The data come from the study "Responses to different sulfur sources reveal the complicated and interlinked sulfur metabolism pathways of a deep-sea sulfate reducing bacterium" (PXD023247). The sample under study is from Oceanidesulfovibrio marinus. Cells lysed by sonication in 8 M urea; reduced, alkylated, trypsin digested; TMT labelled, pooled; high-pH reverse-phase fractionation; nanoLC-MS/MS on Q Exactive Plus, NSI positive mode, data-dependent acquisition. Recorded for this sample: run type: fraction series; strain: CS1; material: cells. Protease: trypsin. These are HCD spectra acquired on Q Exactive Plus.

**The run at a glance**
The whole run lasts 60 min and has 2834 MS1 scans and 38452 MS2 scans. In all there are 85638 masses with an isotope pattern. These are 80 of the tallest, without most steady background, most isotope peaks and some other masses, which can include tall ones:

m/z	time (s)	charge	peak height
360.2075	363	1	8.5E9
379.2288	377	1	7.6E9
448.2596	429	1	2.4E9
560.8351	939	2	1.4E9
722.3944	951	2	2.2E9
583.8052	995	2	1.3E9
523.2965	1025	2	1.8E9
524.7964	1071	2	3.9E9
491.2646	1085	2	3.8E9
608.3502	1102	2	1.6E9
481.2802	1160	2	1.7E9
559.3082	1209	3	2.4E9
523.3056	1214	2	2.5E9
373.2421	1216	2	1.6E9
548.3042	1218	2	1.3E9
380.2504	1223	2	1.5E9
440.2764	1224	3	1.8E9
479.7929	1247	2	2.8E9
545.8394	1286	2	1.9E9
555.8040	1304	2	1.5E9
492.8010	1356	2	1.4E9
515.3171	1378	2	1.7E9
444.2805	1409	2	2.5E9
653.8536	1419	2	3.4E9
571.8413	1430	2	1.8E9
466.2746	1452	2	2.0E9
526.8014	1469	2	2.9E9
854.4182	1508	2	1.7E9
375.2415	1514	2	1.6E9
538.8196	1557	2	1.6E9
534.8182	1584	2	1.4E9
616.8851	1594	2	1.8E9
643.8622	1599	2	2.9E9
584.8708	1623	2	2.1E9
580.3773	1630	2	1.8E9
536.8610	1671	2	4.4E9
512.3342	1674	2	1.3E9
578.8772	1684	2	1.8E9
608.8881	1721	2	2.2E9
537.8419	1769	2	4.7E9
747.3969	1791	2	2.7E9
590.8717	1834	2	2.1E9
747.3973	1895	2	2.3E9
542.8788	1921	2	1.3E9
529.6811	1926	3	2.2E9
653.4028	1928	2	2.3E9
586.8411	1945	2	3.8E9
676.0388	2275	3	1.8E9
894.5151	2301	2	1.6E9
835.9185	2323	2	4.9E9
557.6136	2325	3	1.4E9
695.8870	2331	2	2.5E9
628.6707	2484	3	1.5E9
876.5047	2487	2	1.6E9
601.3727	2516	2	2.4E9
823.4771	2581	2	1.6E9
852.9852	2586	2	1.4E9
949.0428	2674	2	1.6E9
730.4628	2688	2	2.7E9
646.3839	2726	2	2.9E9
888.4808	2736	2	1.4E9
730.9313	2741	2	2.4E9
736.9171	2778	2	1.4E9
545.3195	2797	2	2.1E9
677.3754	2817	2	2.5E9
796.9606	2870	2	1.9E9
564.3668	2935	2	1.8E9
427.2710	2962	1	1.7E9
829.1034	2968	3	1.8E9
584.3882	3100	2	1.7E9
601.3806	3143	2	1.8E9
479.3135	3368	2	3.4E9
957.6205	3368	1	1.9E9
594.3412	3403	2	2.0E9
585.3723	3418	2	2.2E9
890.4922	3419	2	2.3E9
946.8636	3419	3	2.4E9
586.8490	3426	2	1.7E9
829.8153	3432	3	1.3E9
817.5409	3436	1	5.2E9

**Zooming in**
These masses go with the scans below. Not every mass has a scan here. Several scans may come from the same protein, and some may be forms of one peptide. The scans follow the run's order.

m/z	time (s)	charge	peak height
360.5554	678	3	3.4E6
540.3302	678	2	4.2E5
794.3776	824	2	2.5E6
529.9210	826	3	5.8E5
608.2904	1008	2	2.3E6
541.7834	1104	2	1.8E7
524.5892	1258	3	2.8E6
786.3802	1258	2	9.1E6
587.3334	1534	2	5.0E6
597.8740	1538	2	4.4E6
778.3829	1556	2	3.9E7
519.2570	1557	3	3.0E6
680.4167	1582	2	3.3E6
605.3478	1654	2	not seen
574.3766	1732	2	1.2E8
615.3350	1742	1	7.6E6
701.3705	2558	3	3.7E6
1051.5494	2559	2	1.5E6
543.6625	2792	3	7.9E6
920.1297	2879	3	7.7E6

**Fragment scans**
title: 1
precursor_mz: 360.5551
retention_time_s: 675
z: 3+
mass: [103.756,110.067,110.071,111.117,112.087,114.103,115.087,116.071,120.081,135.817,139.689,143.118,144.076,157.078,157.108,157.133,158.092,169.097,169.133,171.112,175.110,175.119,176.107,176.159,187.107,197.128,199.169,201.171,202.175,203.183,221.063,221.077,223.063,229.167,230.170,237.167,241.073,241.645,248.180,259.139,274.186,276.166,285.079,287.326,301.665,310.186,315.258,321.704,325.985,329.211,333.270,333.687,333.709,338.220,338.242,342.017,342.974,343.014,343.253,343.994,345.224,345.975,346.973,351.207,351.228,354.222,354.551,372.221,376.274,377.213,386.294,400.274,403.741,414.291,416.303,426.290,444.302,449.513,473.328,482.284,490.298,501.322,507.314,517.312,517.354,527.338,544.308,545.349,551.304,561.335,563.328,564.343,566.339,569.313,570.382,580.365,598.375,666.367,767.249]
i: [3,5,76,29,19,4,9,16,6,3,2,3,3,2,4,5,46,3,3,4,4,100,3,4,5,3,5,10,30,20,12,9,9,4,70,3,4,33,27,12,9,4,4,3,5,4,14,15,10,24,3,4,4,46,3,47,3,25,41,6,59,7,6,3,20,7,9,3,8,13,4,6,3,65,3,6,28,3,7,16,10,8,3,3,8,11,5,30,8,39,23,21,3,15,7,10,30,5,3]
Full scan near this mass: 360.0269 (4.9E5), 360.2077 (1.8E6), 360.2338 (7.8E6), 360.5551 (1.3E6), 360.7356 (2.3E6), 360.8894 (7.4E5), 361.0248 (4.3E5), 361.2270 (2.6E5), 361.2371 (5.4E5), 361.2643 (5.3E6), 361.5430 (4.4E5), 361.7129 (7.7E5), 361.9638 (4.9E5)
Best candidate: (tmt)-IAPSHAVR
Conf.: 99%
Explained peaks: 110.071 immonium H; 112.087 immonium R-NH3; 157.108 y1-H2O; 158.092 y1-NH3; 175.119 y1; 230.170 tag ion; 241.645 y4++; 274.186 y2; 315.258 a1; 333.687 y6++; 343.253 b1; 345.224 y3; 354.551 precursor-H2O+++; 386.294 a2; 403.741 b6++; 414.291 b2; 482.284 y4; 551.304 y5-H2O; 569.313 y5; 570.382 a4; 580.365 b4-H2O; 598.375 b4; 666.367 y6

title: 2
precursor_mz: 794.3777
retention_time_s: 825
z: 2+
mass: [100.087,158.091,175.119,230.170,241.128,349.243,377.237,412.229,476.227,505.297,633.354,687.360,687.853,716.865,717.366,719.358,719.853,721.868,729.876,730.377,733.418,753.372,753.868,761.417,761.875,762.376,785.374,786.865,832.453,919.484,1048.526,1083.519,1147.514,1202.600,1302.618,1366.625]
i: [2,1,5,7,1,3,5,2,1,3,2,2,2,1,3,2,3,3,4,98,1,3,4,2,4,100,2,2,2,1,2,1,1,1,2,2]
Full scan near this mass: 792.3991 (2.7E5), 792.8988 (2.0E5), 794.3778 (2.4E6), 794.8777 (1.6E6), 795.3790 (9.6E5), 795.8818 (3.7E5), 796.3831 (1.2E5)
Best candidate: (tmt)-FQQQASEM(ox)AM(ox)R
Conf.: 90%
Explained peaks: 158.091 y1-NH3; 175.119 y1; 230.170 tag ion; 349.243 a1; 377.237 b1; 476.227 y4-CH4SO; 505.297 b2; 633.354 b3; 733.418 a4; 761.417 b4; 762.376 precursor-CH4SO++; 785.374 precursor-H2O++; 832.453 b5; 919.484 b6; 1048.526 b7; 1147.514 y10-CH4SO; 1202.600 b9-CH4SO

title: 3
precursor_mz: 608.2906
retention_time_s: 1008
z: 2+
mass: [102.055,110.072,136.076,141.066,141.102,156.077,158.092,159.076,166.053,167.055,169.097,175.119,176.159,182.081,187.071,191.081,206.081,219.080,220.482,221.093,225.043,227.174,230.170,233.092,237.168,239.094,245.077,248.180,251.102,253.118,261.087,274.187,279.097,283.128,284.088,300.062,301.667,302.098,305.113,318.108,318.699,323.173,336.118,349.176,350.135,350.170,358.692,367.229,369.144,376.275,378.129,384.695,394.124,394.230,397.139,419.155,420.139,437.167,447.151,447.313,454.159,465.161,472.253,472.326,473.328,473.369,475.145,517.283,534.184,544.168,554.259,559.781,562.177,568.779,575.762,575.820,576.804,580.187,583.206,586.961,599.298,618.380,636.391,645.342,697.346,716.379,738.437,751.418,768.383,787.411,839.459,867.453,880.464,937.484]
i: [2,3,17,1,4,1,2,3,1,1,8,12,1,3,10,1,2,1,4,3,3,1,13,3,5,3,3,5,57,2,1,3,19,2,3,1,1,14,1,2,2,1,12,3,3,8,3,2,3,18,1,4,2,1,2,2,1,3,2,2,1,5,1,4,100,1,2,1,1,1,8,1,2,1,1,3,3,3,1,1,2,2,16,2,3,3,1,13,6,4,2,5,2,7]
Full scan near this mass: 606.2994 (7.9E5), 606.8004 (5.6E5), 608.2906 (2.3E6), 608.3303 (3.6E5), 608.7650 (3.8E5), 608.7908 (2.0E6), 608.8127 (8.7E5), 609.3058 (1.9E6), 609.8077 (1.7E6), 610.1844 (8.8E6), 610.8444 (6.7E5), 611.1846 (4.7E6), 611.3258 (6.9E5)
Best candidate: DYGEDYPK(tmt)
Conf.: 99%
Explained peaks: 102.055 immonium E; 136.076 immonium Y; 159.076 internal GE-CO; 187.071 internal GE; 221.093 internal YG; 230.170 tag ion; 245.077 internal ED; 251.102 a2; 261.087 b2-H2O; 279.097 b2; 284.088 internal GED-H2O; 302.098 internal GED; 318.108 b3-H2O; 336.118 b3; 350.135 internal YGE; 376.275 y1; 437.167 a4; 447.151 b4-H2O; 465.161 b4; 473.328 y2; 562.177 b5-H2O; 580.187 b5; 618.380 y3-H2O; 636.391 y3; 751.418 y4; 880.464 y5; 937.484 y6

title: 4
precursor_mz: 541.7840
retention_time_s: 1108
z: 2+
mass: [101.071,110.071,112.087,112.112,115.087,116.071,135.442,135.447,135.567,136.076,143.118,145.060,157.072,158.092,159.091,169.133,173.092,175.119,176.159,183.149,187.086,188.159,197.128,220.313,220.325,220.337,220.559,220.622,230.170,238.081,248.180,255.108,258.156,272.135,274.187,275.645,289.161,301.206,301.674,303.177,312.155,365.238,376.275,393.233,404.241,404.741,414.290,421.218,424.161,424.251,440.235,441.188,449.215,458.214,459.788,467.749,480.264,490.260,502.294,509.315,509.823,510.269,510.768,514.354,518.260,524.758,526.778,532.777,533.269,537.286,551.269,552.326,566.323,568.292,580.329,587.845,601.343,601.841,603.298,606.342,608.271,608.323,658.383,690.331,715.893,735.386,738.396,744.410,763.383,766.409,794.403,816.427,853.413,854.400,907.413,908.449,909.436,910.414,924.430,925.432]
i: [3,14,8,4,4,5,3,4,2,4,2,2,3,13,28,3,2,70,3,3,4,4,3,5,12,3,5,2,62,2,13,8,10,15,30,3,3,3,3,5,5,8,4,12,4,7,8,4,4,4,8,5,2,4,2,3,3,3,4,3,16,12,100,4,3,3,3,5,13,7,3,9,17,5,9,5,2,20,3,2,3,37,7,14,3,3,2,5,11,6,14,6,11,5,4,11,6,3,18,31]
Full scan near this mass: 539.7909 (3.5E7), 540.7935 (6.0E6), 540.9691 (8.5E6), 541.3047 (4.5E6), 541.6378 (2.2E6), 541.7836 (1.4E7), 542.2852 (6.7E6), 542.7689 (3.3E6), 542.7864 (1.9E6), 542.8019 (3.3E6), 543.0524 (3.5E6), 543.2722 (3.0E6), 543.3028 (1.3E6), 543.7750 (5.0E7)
Best candidate: (tmt)-YSGAWNR
Conf.: 99%
Explained peaks: 112.087 immonium R-NH3; 136.076 immonium Y; 158.092 y1-NH3; 159.091 immonium W; 175.119 y1; 230.170 tag ion; 272.135 y2-NH3; 289.161 y2; 365.238 a1; 393.233 b1; 458.214 y3-NH3; 480.264 b2; 532.777 precursor-H2O++; 533.269 precursor-NH3++; 537.286 b3; 580.329 a4; 603.298 y5; 608.323 b4; 690.331 y6; 766.409 a5; 794.403 b5; 908.449 b6

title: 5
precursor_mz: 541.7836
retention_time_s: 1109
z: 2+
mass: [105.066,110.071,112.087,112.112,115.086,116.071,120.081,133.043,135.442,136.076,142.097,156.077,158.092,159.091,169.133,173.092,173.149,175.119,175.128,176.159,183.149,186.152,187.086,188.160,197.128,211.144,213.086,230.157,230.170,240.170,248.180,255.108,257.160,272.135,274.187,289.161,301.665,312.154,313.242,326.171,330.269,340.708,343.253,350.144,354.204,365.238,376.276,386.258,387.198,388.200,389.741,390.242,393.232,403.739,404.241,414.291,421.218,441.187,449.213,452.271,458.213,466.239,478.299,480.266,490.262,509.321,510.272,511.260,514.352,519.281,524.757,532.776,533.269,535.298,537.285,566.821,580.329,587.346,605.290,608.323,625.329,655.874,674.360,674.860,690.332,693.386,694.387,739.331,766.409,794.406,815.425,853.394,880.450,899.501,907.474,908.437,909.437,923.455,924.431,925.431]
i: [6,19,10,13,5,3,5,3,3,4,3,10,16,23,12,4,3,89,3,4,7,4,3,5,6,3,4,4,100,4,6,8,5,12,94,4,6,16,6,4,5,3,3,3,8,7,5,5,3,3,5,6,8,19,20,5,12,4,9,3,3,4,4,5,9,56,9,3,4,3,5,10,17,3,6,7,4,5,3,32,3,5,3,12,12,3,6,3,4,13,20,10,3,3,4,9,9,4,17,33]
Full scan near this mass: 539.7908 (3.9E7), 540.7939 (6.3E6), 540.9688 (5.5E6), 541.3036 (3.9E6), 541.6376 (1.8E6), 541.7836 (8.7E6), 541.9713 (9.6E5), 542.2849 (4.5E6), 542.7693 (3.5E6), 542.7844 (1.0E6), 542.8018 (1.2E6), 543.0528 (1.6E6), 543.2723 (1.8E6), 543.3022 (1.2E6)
The same precursor as scan 4 and at about the same time. The peaks in common include that scan's b2, b3, b4, b5, b6, y1, y2 and y6.
Best candidate: (tmt)-YSGAWNR
Conf.: 99%
Explained peaks: 112.087 immonium R-NH3; 136.076 immonium Y; 158.092 y1-NH3; 159.091 immonium W; 175.119 y1; 230.170 tag ion; 272.135 y2-NH3; 289.161 y2; 365.238 a1; 393.232 b1; 452.271 a2; 458.213 y3-NH3; 480.266 b2; 519.281 b3-H2O; 532.776 precursor-H2O++; 533.269 precursor-NH3++; 537.285 b3; 580.329 a4; 608.323 b4; 690.332 y6; 766.409 a5; 794.406 b5; 880.450 a6; 908.437 b6; 909.437 b6 M+1

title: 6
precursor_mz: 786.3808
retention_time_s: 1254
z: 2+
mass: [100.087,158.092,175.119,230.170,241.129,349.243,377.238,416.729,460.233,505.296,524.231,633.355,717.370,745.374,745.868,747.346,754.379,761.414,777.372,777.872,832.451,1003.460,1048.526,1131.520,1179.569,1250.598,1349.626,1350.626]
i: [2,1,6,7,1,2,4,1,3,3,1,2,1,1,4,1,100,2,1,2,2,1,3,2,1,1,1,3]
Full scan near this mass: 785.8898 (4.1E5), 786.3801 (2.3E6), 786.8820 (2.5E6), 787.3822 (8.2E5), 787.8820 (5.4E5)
Against scan 2, this peptide measures about 15.99 Da lighter. Recurring here: that scan's b1, b2, b3, b4, b5, b7 and y1.
Best candidate: (tmt)-FQQQASEMAM(ox)R
Conf.: 98%
Explained peaks: 158.092 y1-NH3; 175.119 y1; 230.170 tag ion; 349.243 a1; 377.238 b1; 460.233 y4-CH4SO; 505.296 b2; 524.231 y4; 633.355 b3; 747.346 y7-CH4SO; 754.379 precursor-CH4SO++; 761.414 b4; 777.372 precursor-H2O++; 777.872 precursor-NH3++; 832.451 b5; 1003.460 y9-CH4SO; 1048.526 b7; 1131.520 y10-CH4SO; 1179.569 b8; 1250.598 b9

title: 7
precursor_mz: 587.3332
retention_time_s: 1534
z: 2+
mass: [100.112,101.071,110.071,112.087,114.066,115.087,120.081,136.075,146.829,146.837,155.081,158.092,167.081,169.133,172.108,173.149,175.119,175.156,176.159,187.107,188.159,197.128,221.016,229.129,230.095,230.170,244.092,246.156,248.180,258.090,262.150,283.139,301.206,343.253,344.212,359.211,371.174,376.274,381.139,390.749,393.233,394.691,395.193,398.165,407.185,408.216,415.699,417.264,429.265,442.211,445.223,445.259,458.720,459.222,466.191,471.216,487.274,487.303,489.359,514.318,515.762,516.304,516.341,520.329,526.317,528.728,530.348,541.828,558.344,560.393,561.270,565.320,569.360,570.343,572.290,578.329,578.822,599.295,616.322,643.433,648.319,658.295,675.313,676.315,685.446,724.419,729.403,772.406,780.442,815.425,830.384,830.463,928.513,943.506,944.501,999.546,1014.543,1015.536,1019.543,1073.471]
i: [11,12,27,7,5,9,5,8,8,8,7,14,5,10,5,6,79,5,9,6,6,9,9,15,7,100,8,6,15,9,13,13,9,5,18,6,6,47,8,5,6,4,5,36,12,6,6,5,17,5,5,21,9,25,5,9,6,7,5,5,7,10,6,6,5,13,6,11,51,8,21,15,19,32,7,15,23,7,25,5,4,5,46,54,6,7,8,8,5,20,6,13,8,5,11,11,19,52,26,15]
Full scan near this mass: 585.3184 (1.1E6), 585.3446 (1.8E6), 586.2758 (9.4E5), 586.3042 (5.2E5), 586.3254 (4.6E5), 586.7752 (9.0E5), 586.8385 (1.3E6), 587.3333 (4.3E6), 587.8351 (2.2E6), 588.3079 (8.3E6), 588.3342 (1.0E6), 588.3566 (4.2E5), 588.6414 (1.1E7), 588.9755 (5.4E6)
Best candidate: (tmt)-NTLPC(cam)IAR
Conf.: 99%
Explained peaks: 112.087 immonium R-NH3; 158.092 y1-NH3; 175.119 y1; 229.129 y2-NH3; 230.170 tag ion; 246.156 y2; 344.212 b1; 371.174 internal LPC(cam); 417.264 a2; 442.211 internal PC(cam)IA; 445.259 b2; 530.348 a3; 558.344 b3; 578.329 precursor-H2O++; 578.822 precursor-NH3++; 599.295 y5-NH3; 616.322 y5; 729.403 y6; 815.425 b5; 928.513 b6; 999.546 b7

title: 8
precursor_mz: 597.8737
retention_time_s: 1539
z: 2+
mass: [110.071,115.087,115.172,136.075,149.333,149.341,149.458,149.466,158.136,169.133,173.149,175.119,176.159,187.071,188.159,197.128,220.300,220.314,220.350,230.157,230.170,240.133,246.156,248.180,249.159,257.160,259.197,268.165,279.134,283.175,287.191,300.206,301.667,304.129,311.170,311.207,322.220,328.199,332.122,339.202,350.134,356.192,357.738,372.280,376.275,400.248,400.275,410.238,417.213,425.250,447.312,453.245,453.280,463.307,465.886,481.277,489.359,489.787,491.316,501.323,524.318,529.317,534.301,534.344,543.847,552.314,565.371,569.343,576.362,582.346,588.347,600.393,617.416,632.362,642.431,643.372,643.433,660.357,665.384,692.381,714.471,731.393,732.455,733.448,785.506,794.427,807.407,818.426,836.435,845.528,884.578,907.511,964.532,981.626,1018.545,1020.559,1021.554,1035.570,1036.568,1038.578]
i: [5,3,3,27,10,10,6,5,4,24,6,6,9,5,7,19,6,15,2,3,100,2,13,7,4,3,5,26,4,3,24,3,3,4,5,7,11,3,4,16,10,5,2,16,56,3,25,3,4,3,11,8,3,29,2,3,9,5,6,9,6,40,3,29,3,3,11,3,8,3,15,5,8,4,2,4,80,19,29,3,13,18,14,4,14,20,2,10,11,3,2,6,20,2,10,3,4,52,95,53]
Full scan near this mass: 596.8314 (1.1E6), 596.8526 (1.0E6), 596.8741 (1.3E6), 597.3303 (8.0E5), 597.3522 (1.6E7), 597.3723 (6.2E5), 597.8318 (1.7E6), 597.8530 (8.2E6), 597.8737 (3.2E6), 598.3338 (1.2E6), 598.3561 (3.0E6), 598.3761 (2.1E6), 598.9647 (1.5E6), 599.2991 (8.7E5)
Best candidate: GGVPVAAPVAK(tmt)
Conf.: 99%
Explained peaks: 230.170 tag ion; 283.175 a4; 311.170 b4; 357.738 y5++; 376.275 y1; 410.238 b5; 447.312 y2; 453.280 a6; 481.277 b6; 491.316 y8++; 524.318 a7; 534.301 b7-H2O; 552.314 b7; 643.433 y4; 714.471 y5; 785.506 y6; 884.578 y7; 981.626 y8

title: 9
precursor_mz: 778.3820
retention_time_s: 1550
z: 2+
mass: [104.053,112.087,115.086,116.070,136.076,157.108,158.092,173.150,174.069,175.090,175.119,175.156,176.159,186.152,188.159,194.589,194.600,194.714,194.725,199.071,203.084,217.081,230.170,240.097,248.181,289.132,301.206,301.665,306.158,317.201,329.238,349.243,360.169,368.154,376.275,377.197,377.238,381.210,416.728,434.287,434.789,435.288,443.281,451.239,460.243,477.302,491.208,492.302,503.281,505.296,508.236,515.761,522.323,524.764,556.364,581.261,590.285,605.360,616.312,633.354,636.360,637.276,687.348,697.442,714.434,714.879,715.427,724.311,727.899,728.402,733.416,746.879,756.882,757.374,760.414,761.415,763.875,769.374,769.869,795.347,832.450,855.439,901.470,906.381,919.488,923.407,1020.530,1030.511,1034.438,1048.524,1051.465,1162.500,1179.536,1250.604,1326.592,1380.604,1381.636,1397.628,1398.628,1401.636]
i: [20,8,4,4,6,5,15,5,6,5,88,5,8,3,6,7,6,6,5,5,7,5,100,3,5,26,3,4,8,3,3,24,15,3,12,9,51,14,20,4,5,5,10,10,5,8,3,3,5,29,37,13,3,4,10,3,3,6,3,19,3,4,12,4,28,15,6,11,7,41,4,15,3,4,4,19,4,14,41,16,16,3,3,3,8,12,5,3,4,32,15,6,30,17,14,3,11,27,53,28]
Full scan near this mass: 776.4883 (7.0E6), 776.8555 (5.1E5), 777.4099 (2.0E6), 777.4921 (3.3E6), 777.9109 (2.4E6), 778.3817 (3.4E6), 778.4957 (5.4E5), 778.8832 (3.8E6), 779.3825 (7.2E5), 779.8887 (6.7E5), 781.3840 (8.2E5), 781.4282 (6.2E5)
Relative to scan 6, the neutral mass is about 16.00 Da lighter. Recurring here: scan 6's b1, b2, b3, b4, b5, b7, b9 and y1. Moved by the same mass: that scan's y4 to 508.236.
Best candidate: (tmt)-FQQQASEMAMR
Conf.: 99%
Explained peaks: 104.053 immonium M; 112.087 immonium R-NH3; 157.108 y1-H2O; 158.092 y1-NH3; 175.090 internal MA-CO; 175.119 y1; 199.071 internal SE-H2O; 203.084 internal MA; 217.081 internal SE; 230.170 tag ion; 289.132 y2-NH3; 306.158 y2; 349.243 a1; 360.169 y3-NH3; 377.197 y3; 377.238 b1; 477.302 a2; 491.208 y4-NH3; 505.296 b2; 508.236 y4; 581.261 y10-H2O++; 605.360 a3; 633.354 b3; 637.276 y5; 724.311 y6; 733.416 a4; 761.415 b4; 769.374 precursor-H2O++; 769.869 precursor-NH3++; 795.347 y7; 832.450 b5; 901.470 b6-H2O; 906.381 y8-NH3; 919.488 b6; 923.407 y8; 1020.530 a7; 1030.511 b7-H2O; 1034.438 y9-NH3; 1048.524 b7; 1051.465 y9; 1162.500 y10-NH3; 1250.604 b9; 1381.636 b10

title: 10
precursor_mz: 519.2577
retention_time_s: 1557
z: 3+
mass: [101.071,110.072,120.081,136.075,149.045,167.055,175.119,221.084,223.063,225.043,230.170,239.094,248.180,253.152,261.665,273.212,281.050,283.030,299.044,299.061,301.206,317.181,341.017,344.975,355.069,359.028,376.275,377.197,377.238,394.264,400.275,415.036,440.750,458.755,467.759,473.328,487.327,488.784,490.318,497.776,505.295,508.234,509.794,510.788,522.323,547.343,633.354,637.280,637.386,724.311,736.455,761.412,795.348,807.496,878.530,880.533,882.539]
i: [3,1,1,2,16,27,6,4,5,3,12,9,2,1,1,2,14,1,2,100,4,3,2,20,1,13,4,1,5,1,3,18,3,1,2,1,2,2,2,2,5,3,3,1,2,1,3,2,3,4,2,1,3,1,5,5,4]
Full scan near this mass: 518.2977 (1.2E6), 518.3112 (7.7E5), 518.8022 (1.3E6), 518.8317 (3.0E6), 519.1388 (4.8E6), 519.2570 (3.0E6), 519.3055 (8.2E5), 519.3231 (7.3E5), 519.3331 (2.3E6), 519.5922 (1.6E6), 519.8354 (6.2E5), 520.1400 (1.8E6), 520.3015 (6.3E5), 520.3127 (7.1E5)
The same neutral mass as scan 9, at another charge and at about the same time. Shared peaks include scan 9's b3, b4, y1, y3, y4, y5, y6 and y7.
Best candidate: (tmt)-FQQQASEMAMR
Conf.: 90%
Explained peaks: 101.071 immonium Q; 120.081 immonium F; 175.119 y1; 230.170 tag ion; 377.197 y3; 377.238 b1; 505.295 b2; 508.234 y4; 633.354 b3; 637.280 y5; 724.311 y6; 761.412 b4; 795.348 y7

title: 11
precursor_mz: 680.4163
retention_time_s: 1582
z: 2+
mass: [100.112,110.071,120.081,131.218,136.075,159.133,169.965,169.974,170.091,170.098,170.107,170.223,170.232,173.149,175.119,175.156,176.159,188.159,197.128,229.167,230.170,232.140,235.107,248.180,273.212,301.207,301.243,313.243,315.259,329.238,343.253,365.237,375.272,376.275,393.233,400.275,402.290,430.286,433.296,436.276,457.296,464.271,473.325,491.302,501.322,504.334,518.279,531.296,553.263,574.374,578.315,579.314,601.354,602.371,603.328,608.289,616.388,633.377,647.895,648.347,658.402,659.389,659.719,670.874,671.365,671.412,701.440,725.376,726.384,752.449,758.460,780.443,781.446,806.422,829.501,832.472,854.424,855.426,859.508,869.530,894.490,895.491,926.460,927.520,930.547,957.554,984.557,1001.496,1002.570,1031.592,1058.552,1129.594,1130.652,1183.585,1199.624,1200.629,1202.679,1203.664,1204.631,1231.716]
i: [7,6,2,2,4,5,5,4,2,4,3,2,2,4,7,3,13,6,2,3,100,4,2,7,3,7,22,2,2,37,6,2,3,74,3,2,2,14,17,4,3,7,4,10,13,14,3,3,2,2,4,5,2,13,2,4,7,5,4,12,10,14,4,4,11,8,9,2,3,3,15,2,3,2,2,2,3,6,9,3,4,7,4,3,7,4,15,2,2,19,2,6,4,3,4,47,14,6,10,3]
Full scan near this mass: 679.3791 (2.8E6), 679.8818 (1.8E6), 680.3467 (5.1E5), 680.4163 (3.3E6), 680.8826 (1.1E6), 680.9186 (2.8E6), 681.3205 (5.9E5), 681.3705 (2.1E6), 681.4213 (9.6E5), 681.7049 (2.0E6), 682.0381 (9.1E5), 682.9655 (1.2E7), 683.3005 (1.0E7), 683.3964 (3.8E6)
Best candidate: (tmt)-VTATGPIDK(tmt)
Conf.: 99%
Explained peaks: 230.170 tag ion; 301.243 a1; 329.238 b1; 376.275 y1; 402.290 a2; 430.286 b2; 473.325 a3; 491.302 y2; 501.322 b3; 574.374 a4; 602.371 b4; 659.389 b5; 671.412 precursor-H2O++; 701.440 y4; 758.460 y5; 859.508 y6; 869.530 b7; 930.547 y7; 984.557 b8; 1031.592 y8

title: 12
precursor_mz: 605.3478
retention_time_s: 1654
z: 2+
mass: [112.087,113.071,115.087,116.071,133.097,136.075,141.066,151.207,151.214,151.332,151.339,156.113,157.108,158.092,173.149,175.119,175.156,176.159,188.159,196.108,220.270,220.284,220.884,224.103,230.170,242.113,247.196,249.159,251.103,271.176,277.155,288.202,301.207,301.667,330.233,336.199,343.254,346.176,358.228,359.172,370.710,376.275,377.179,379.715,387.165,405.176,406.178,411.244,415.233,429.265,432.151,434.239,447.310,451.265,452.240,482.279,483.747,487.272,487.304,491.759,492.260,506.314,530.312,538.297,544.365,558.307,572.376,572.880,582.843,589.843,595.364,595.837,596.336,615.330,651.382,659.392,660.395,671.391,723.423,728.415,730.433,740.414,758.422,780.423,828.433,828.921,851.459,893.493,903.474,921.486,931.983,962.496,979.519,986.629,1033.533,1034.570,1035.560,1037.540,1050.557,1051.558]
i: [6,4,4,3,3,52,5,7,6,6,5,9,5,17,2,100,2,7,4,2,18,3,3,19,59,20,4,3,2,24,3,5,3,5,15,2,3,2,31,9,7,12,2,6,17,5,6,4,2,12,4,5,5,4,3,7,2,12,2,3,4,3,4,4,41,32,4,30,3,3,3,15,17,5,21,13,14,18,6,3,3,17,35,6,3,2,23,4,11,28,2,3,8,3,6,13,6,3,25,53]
Best candidate: (tmt)-QAELSYLR selected as M+1
Conf.: 99%
Explained peaks: 112.087 immonium R-NH3; 136.075 immonium Y; 157.108 y1-H2O; 158.092 y1-NH3; 175.119 y1; 230.170 tag ion; 249.159 internal YL-CO; 251.103 internal SY; 271.176 y2-NH3; 277.155 internal YL; 288.202 y2; 330.233 a1; 358.228 b1; 429.265 b2; 434.239 y3-NH3; 451.265 y3; 530.312 a3; 538.297 y4; 558.307 b3; 595.837 precursor-H2O++; 596.336 precursor-NH3++; 651.382 y5; 671.391 b4; 730.433 a5; 740.414 b5-H2O; 758.422 b5; 780.423 y6; 851.459 y7; 893.493 a6; 903.474 b6-H2O; 921.486 b6; 1034.570 b7

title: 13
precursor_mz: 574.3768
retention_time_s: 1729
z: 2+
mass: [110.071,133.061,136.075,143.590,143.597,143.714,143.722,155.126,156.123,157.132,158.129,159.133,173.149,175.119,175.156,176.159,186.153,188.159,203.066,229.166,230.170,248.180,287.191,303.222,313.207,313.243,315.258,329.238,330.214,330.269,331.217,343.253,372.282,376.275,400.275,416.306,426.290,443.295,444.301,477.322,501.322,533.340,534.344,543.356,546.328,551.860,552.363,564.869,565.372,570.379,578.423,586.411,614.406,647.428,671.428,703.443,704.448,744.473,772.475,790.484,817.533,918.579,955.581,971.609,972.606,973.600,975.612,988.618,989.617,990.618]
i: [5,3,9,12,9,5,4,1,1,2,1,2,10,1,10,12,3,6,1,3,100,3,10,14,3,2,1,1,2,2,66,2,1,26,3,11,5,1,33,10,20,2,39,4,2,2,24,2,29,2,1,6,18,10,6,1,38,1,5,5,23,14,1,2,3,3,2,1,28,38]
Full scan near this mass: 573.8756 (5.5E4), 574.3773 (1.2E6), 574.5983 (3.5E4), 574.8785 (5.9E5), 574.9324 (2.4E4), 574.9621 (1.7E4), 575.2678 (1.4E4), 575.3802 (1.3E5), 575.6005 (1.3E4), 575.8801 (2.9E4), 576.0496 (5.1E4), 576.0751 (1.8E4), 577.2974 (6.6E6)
Best candidate: (tmt)-TIGLGTK(tmt)
Conf.: 99%
Explained peaks: 230.170 tag ion; 303.222 a1; 331.217 b1; 376.275 y1; 416.306 a2; 426.290 b2-H2O; 444.301 b2; 477.322 y2; 501.322 b3; 534.344 y3; 565.372 precursor-H2O++; 586.411 a4; 614.406 b4; 647.428 y4; 671.428 b5; 704.448 y5; 772.475 b6; 817.533 y6

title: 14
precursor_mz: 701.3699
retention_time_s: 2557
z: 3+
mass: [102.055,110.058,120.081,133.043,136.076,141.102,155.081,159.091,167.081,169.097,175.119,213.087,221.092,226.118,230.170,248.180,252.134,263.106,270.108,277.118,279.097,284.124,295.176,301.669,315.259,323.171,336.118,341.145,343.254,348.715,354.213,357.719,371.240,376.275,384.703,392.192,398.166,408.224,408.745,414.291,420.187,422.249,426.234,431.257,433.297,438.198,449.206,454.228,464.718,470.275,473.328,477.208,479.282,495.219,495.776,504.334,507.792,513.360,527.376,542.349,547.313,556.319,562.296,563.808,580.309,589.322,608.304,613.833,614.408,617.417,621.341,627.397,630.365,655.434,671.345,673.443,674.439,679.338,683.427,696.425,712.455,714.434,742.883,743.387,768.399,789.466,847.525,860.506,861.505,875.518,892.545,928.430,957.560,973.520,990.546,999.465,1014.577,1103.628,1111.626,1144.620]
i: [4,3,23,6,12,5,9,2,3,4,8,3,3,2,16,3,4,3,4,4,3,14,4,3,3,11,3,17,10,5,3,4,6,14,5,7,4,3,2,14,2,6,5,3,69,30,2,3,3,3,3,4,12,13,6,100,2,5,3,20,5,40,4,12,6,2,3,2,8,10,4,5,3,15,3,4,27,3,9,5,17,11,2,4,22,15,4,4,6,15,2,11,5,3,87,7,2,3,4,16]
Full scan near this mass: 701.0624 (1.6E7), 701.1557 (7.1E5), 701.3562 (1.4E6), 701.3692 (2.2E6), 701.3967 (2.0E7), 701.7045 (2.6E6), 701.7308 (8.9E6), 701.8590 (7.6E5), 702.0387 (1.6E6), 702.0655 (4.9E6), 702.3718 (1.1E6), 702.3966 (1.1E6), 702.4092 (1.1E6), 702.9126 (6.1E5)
Best candidate: (tmt)-AIVNSFELAC(cam)PDGQPVR
Conf.: 98%
Explained peaks: 102.055 immonium E; 120.081 immonium F; 133.043 immonium C(cam); 175.119 y1; 230.170 tag ion; 270.108 internal PDG; 354.213 y3-NH3; 371.240 y3; 384.703 y7++; 398.166 internal PDGQ; 414.291 b2; 464.718 y8++; 495.219 internal PDGQP; 513.360 b3; 556.319 y5; 627.397 b4; 671.345 y6; 696.425 b5-H2O; 714.434 b5; 768.399 y7; 861.505 b6; 928.430 y8; 973.520 b7-NH3; 990.546 b7; 999.465 y9; 1103.628 b8
Probable second peptide in the scan: (tmt)-LAQLGYDPGPADGIAGK(tmt) (3+), giving 376.275 y1; 433.297 y2; 504.334 y3; 542.349 b3; 617.417 y4; 655.434 b4; 674.439 y5; 712.455 b5; 789.466 y6; 860.506 y7; 875.518 b6; 957.560 y8; 1014.577 y9; 1111.626 y10; 1144.620 b9

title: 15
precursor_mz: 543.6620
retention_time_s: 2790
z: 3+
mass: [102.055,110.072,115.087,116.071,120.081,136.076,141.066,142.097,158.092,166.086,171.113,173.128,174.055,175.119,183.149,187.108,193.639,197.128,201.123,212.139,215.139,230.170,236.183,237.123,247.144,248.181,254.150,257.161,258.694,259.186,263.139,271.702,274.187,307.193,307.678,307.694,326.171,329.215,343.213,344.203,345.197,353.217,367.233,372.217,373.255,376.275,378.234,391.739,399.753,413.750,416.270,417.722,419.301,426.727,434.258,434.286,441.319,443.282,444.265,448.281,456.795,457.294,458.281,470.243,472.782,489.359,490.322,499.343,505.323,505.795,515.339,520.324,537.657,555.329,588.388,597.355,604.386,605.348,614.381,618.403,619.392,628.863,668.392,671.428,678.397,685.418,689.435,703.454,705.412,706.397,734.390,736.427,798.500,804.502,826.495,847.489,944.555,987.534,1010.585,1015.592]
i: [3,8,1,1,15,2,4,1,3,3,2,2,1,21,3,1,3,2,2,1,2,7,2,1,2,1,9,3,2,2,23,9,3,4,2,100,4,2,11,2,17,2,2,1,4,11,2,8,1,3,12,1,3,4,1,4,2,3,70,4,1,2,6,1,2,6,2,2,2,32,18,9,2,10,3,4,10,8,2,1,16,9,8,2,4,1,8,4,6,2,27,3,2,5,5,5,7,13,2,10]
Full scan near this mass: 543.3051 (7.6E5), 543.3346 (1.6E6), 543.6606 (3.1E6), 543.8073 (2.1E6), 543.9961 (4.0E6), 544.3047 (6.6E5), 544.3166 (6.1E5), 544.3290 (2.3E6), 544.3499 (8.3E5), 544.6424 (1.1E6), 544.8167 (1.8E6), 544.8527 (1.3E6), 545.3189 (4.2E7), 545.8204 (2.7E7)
Best candidate: (tmt)-RLDAPLDVFVVR
Conf.: 99%
Explained peaks: 120.081 immonium F; 158.092 y1-NH3; 175.119 y1; 193.639 b1++; 230.170 tag ion; 247.144 internal VF; 257.161 y2-NH3; 274.187 y2; 307.694 b3++; 326.171 internal PLD; 343.213 b4++; 373.255 y3; 391.739 b5++; 448.281 b6++; 472.782 y8++; 505.795 b7++; 520.324 y4; 537.657 precursor-H2O+++; 555.329 b8++; 597.355 b3-NH3; 614.381 b3; 619.392 y5; 628.863 b9++; 668.392 b4-NH3; 678.397 b10++; 685.418 b4; 944.555 y8; 1010.585 b7; 1015.592 y9

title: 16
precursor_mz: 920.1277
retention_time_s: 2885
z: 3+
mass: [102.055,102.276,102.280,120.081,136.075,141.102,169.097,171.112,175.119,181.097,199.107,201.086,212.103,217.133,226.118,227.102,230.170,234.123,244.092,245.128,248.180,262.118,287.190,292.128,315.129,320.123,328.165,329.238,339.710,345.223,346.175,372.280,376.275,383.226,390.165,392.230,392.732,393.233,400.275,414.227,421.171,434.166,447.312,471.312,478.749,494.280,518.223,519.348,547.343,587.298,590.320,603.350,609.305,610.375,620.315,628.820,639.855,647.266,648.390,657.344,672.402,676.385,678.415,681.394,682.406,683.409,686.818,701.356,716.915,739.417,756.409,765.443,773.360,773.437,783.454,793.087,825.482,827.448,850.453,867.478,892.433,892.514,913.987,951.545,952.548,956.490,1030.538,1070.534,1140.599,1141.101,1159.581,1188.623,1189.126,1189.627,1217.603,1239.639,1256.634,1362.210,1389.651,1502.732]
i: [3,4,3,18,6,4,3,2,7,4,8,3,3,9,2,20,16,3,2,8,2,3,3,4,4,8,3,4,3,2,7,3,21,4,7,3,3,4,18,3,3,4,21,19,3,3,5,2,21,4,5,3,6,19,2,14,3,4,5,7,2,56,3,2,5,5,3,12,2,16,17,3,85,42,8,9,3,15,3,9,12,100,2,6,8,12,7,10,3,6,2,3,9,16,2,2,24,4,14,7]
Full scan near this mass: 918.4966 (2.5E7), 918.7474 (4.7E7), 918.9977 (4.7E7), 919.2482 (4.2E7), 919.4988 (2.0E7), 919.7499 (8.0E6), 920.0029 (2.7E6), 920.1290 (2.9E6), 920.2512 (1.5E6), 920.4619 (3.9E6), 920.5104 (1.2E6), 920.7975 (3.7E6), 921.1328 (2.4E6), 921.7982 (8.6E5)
Best candidate: (tmt)-YTYVAENFGDLPEYQEYAK(tmt)
Conf.: 99%
Explained peaks: 102.055 immonium E; 120.081 immonium F; 136.075 immonium Y; 230.170 tag ion; 315.129 internal AEN; 320.123 internal FGD; 376.275 y1; 390.165 internal PEY; 393.233 b1; 421.171 internal EYQ; 434.166 internal NFGD; 447.312 y2; 494.280 b2; 518.223 internal PEYQ; 610.375 y3; 628.820 y8++; 647.266 internal PEYQE; 657.344 b3; 739.417 y4; 756.409 b4; 827.448 b5; 850.453 y5-NH3; 867.478 y5; 956.490 b6; 1030.538 y6; 1070.534 b7; 1159.581 y7; 1217.603 b8; 1256.634 y8; 1389.651 b10; 1502.732 b11

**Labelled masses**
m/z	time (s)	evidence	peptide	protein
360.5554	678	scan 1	(tmt)-IAPSHAVR	Glycosyltransferase subfamily 4-like N-terminal domain-containing protein (A0A6P1ZH63)
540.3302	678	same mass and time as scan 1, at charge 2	(tmt)-IAPSHAVR	Glycosyltransferase subfamily 4-like N-terminal domain-containing protein (A0A6P1ZH63)
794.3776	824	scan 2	(tmt)-FQQQASEM(ox)AM(ox)R	Outer membrane protein assembly factor BamD (A0A6P1ZJD9)
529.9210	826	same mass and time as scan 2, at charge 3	(tmt)-FQQQASEM(ox)AM(ox)R	Outer membrane protein assembly factor BamD (A0A6P1ZJD9)
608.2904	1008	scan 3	DYGEDYPK(tmt)	Homocysteine biosynthesis enzyme sulfur-incorporation domain-containing protein (A0A6P1ZK58)
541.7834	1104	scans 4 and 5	(tmt)-YSGAWNR	Outer membrane protein assembly factor BamD (A0A6P1ZJD9)
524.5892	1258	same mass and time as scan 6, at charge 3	(tmt)-FQQQASEMAM(ox)R	Outer membrane protein assembly factor BamD (A0A6P1ZJD9)
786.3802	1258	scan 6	(tmt)-FQQQASEMAM(ox)R	Outer membrane protein assembly factor BamD (A0A6P1ZJD9)
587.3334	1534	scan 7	(tmt)-NTLPC(cam)IAR	Glycosyltransferase subfamily 4-like N-terminal domain-containing protein (A0A6P1ZH63)
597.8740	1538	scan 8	GGVPVAAPVAK(tmt)	Phosphoribosyltransferase (A0ABX6NEH8)
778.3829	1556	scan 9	(tmt)-FQQQASEMAMR	Outer membrane protein assembly factor BamD (A0A6P1ZJD9)
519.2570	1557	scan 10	(tmt)-FQQQASEMAMR	Outer membrane protein assembly factor BamD (A0A6P1ZJD9)
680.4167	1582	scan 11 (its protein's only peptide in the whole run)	(tmt)-VTATGPIDK(tmt)	Transcriptional regulator (A0ABX6NKQ2) (rests on one peptide)
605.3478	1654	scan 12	(tmt)-QAELSYLR selected as M+1	Outer membrane protein assembly factor BamD (A0A6P1ZJD9)
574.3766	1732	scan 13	(tmt)-TIGLGTK(tmt)	Homocysteine biosynthesis enzyme sulfur-incorporation domain-containing protein (A0A6P1ZK58)
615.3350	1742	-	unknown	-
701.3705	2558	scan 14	(tmt)-AIVNSFELAC(cam)PDGQPVR	Glycosyltransferase subfamily 4-like N-terminal domain-containing protein (A0A6P1ZH63)
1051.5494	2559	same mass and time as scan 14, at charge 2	(tmt)-AIVNSFELAC(cam)PDGQPVR	Glycosyltransferase subfamily 4-like N-terminal domain-containing protein (A0A6P1ZH63)
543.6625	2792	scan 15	(tmt)-RLDAPLDVFVVR	Phosphoribosyltransferase (A0ABX6NEH8)
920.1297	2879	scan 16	(tmt)-YTYVAENFGDLPEYQEYAK(tmt)	Outer membrane protein assembly factor BamD (A0A6P1ZJD9)

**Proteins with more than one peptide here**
- Scans 1, 7 and 14: 3 peptides of Glycosyltransferase subfamily 4-like N-terminal domain-containing protein (DQK91_16150, A0A6P1ZH63). These scans cover residues 134-141, 173-180 and 275-291 of its 486 residues.
- Scans 2, 4, 5, 6, 9, 10, 12 and 16: 4 peptides of Outer membrane protein assembly factor BamD (DQK91_06850, A0A6P1ZJD9). These scans cover residues 185-210 and 212-230 of its 243 residues.
- Scans 3 and 13: 2 peptides of Homocysteine biosynthesis enzyme sulfur-incorporation domain-containing protein (DQK91_03270, A0A6P1ZK58). These scans cover residues 230-236 and 330-337 of its 402 residues.
- Scans 8 and 15: 2 peptides of Phosphoribosyltransferase (E8L03_08765, A0ABX6NEH8). These scans cover residues 34-56 of its 210 residues.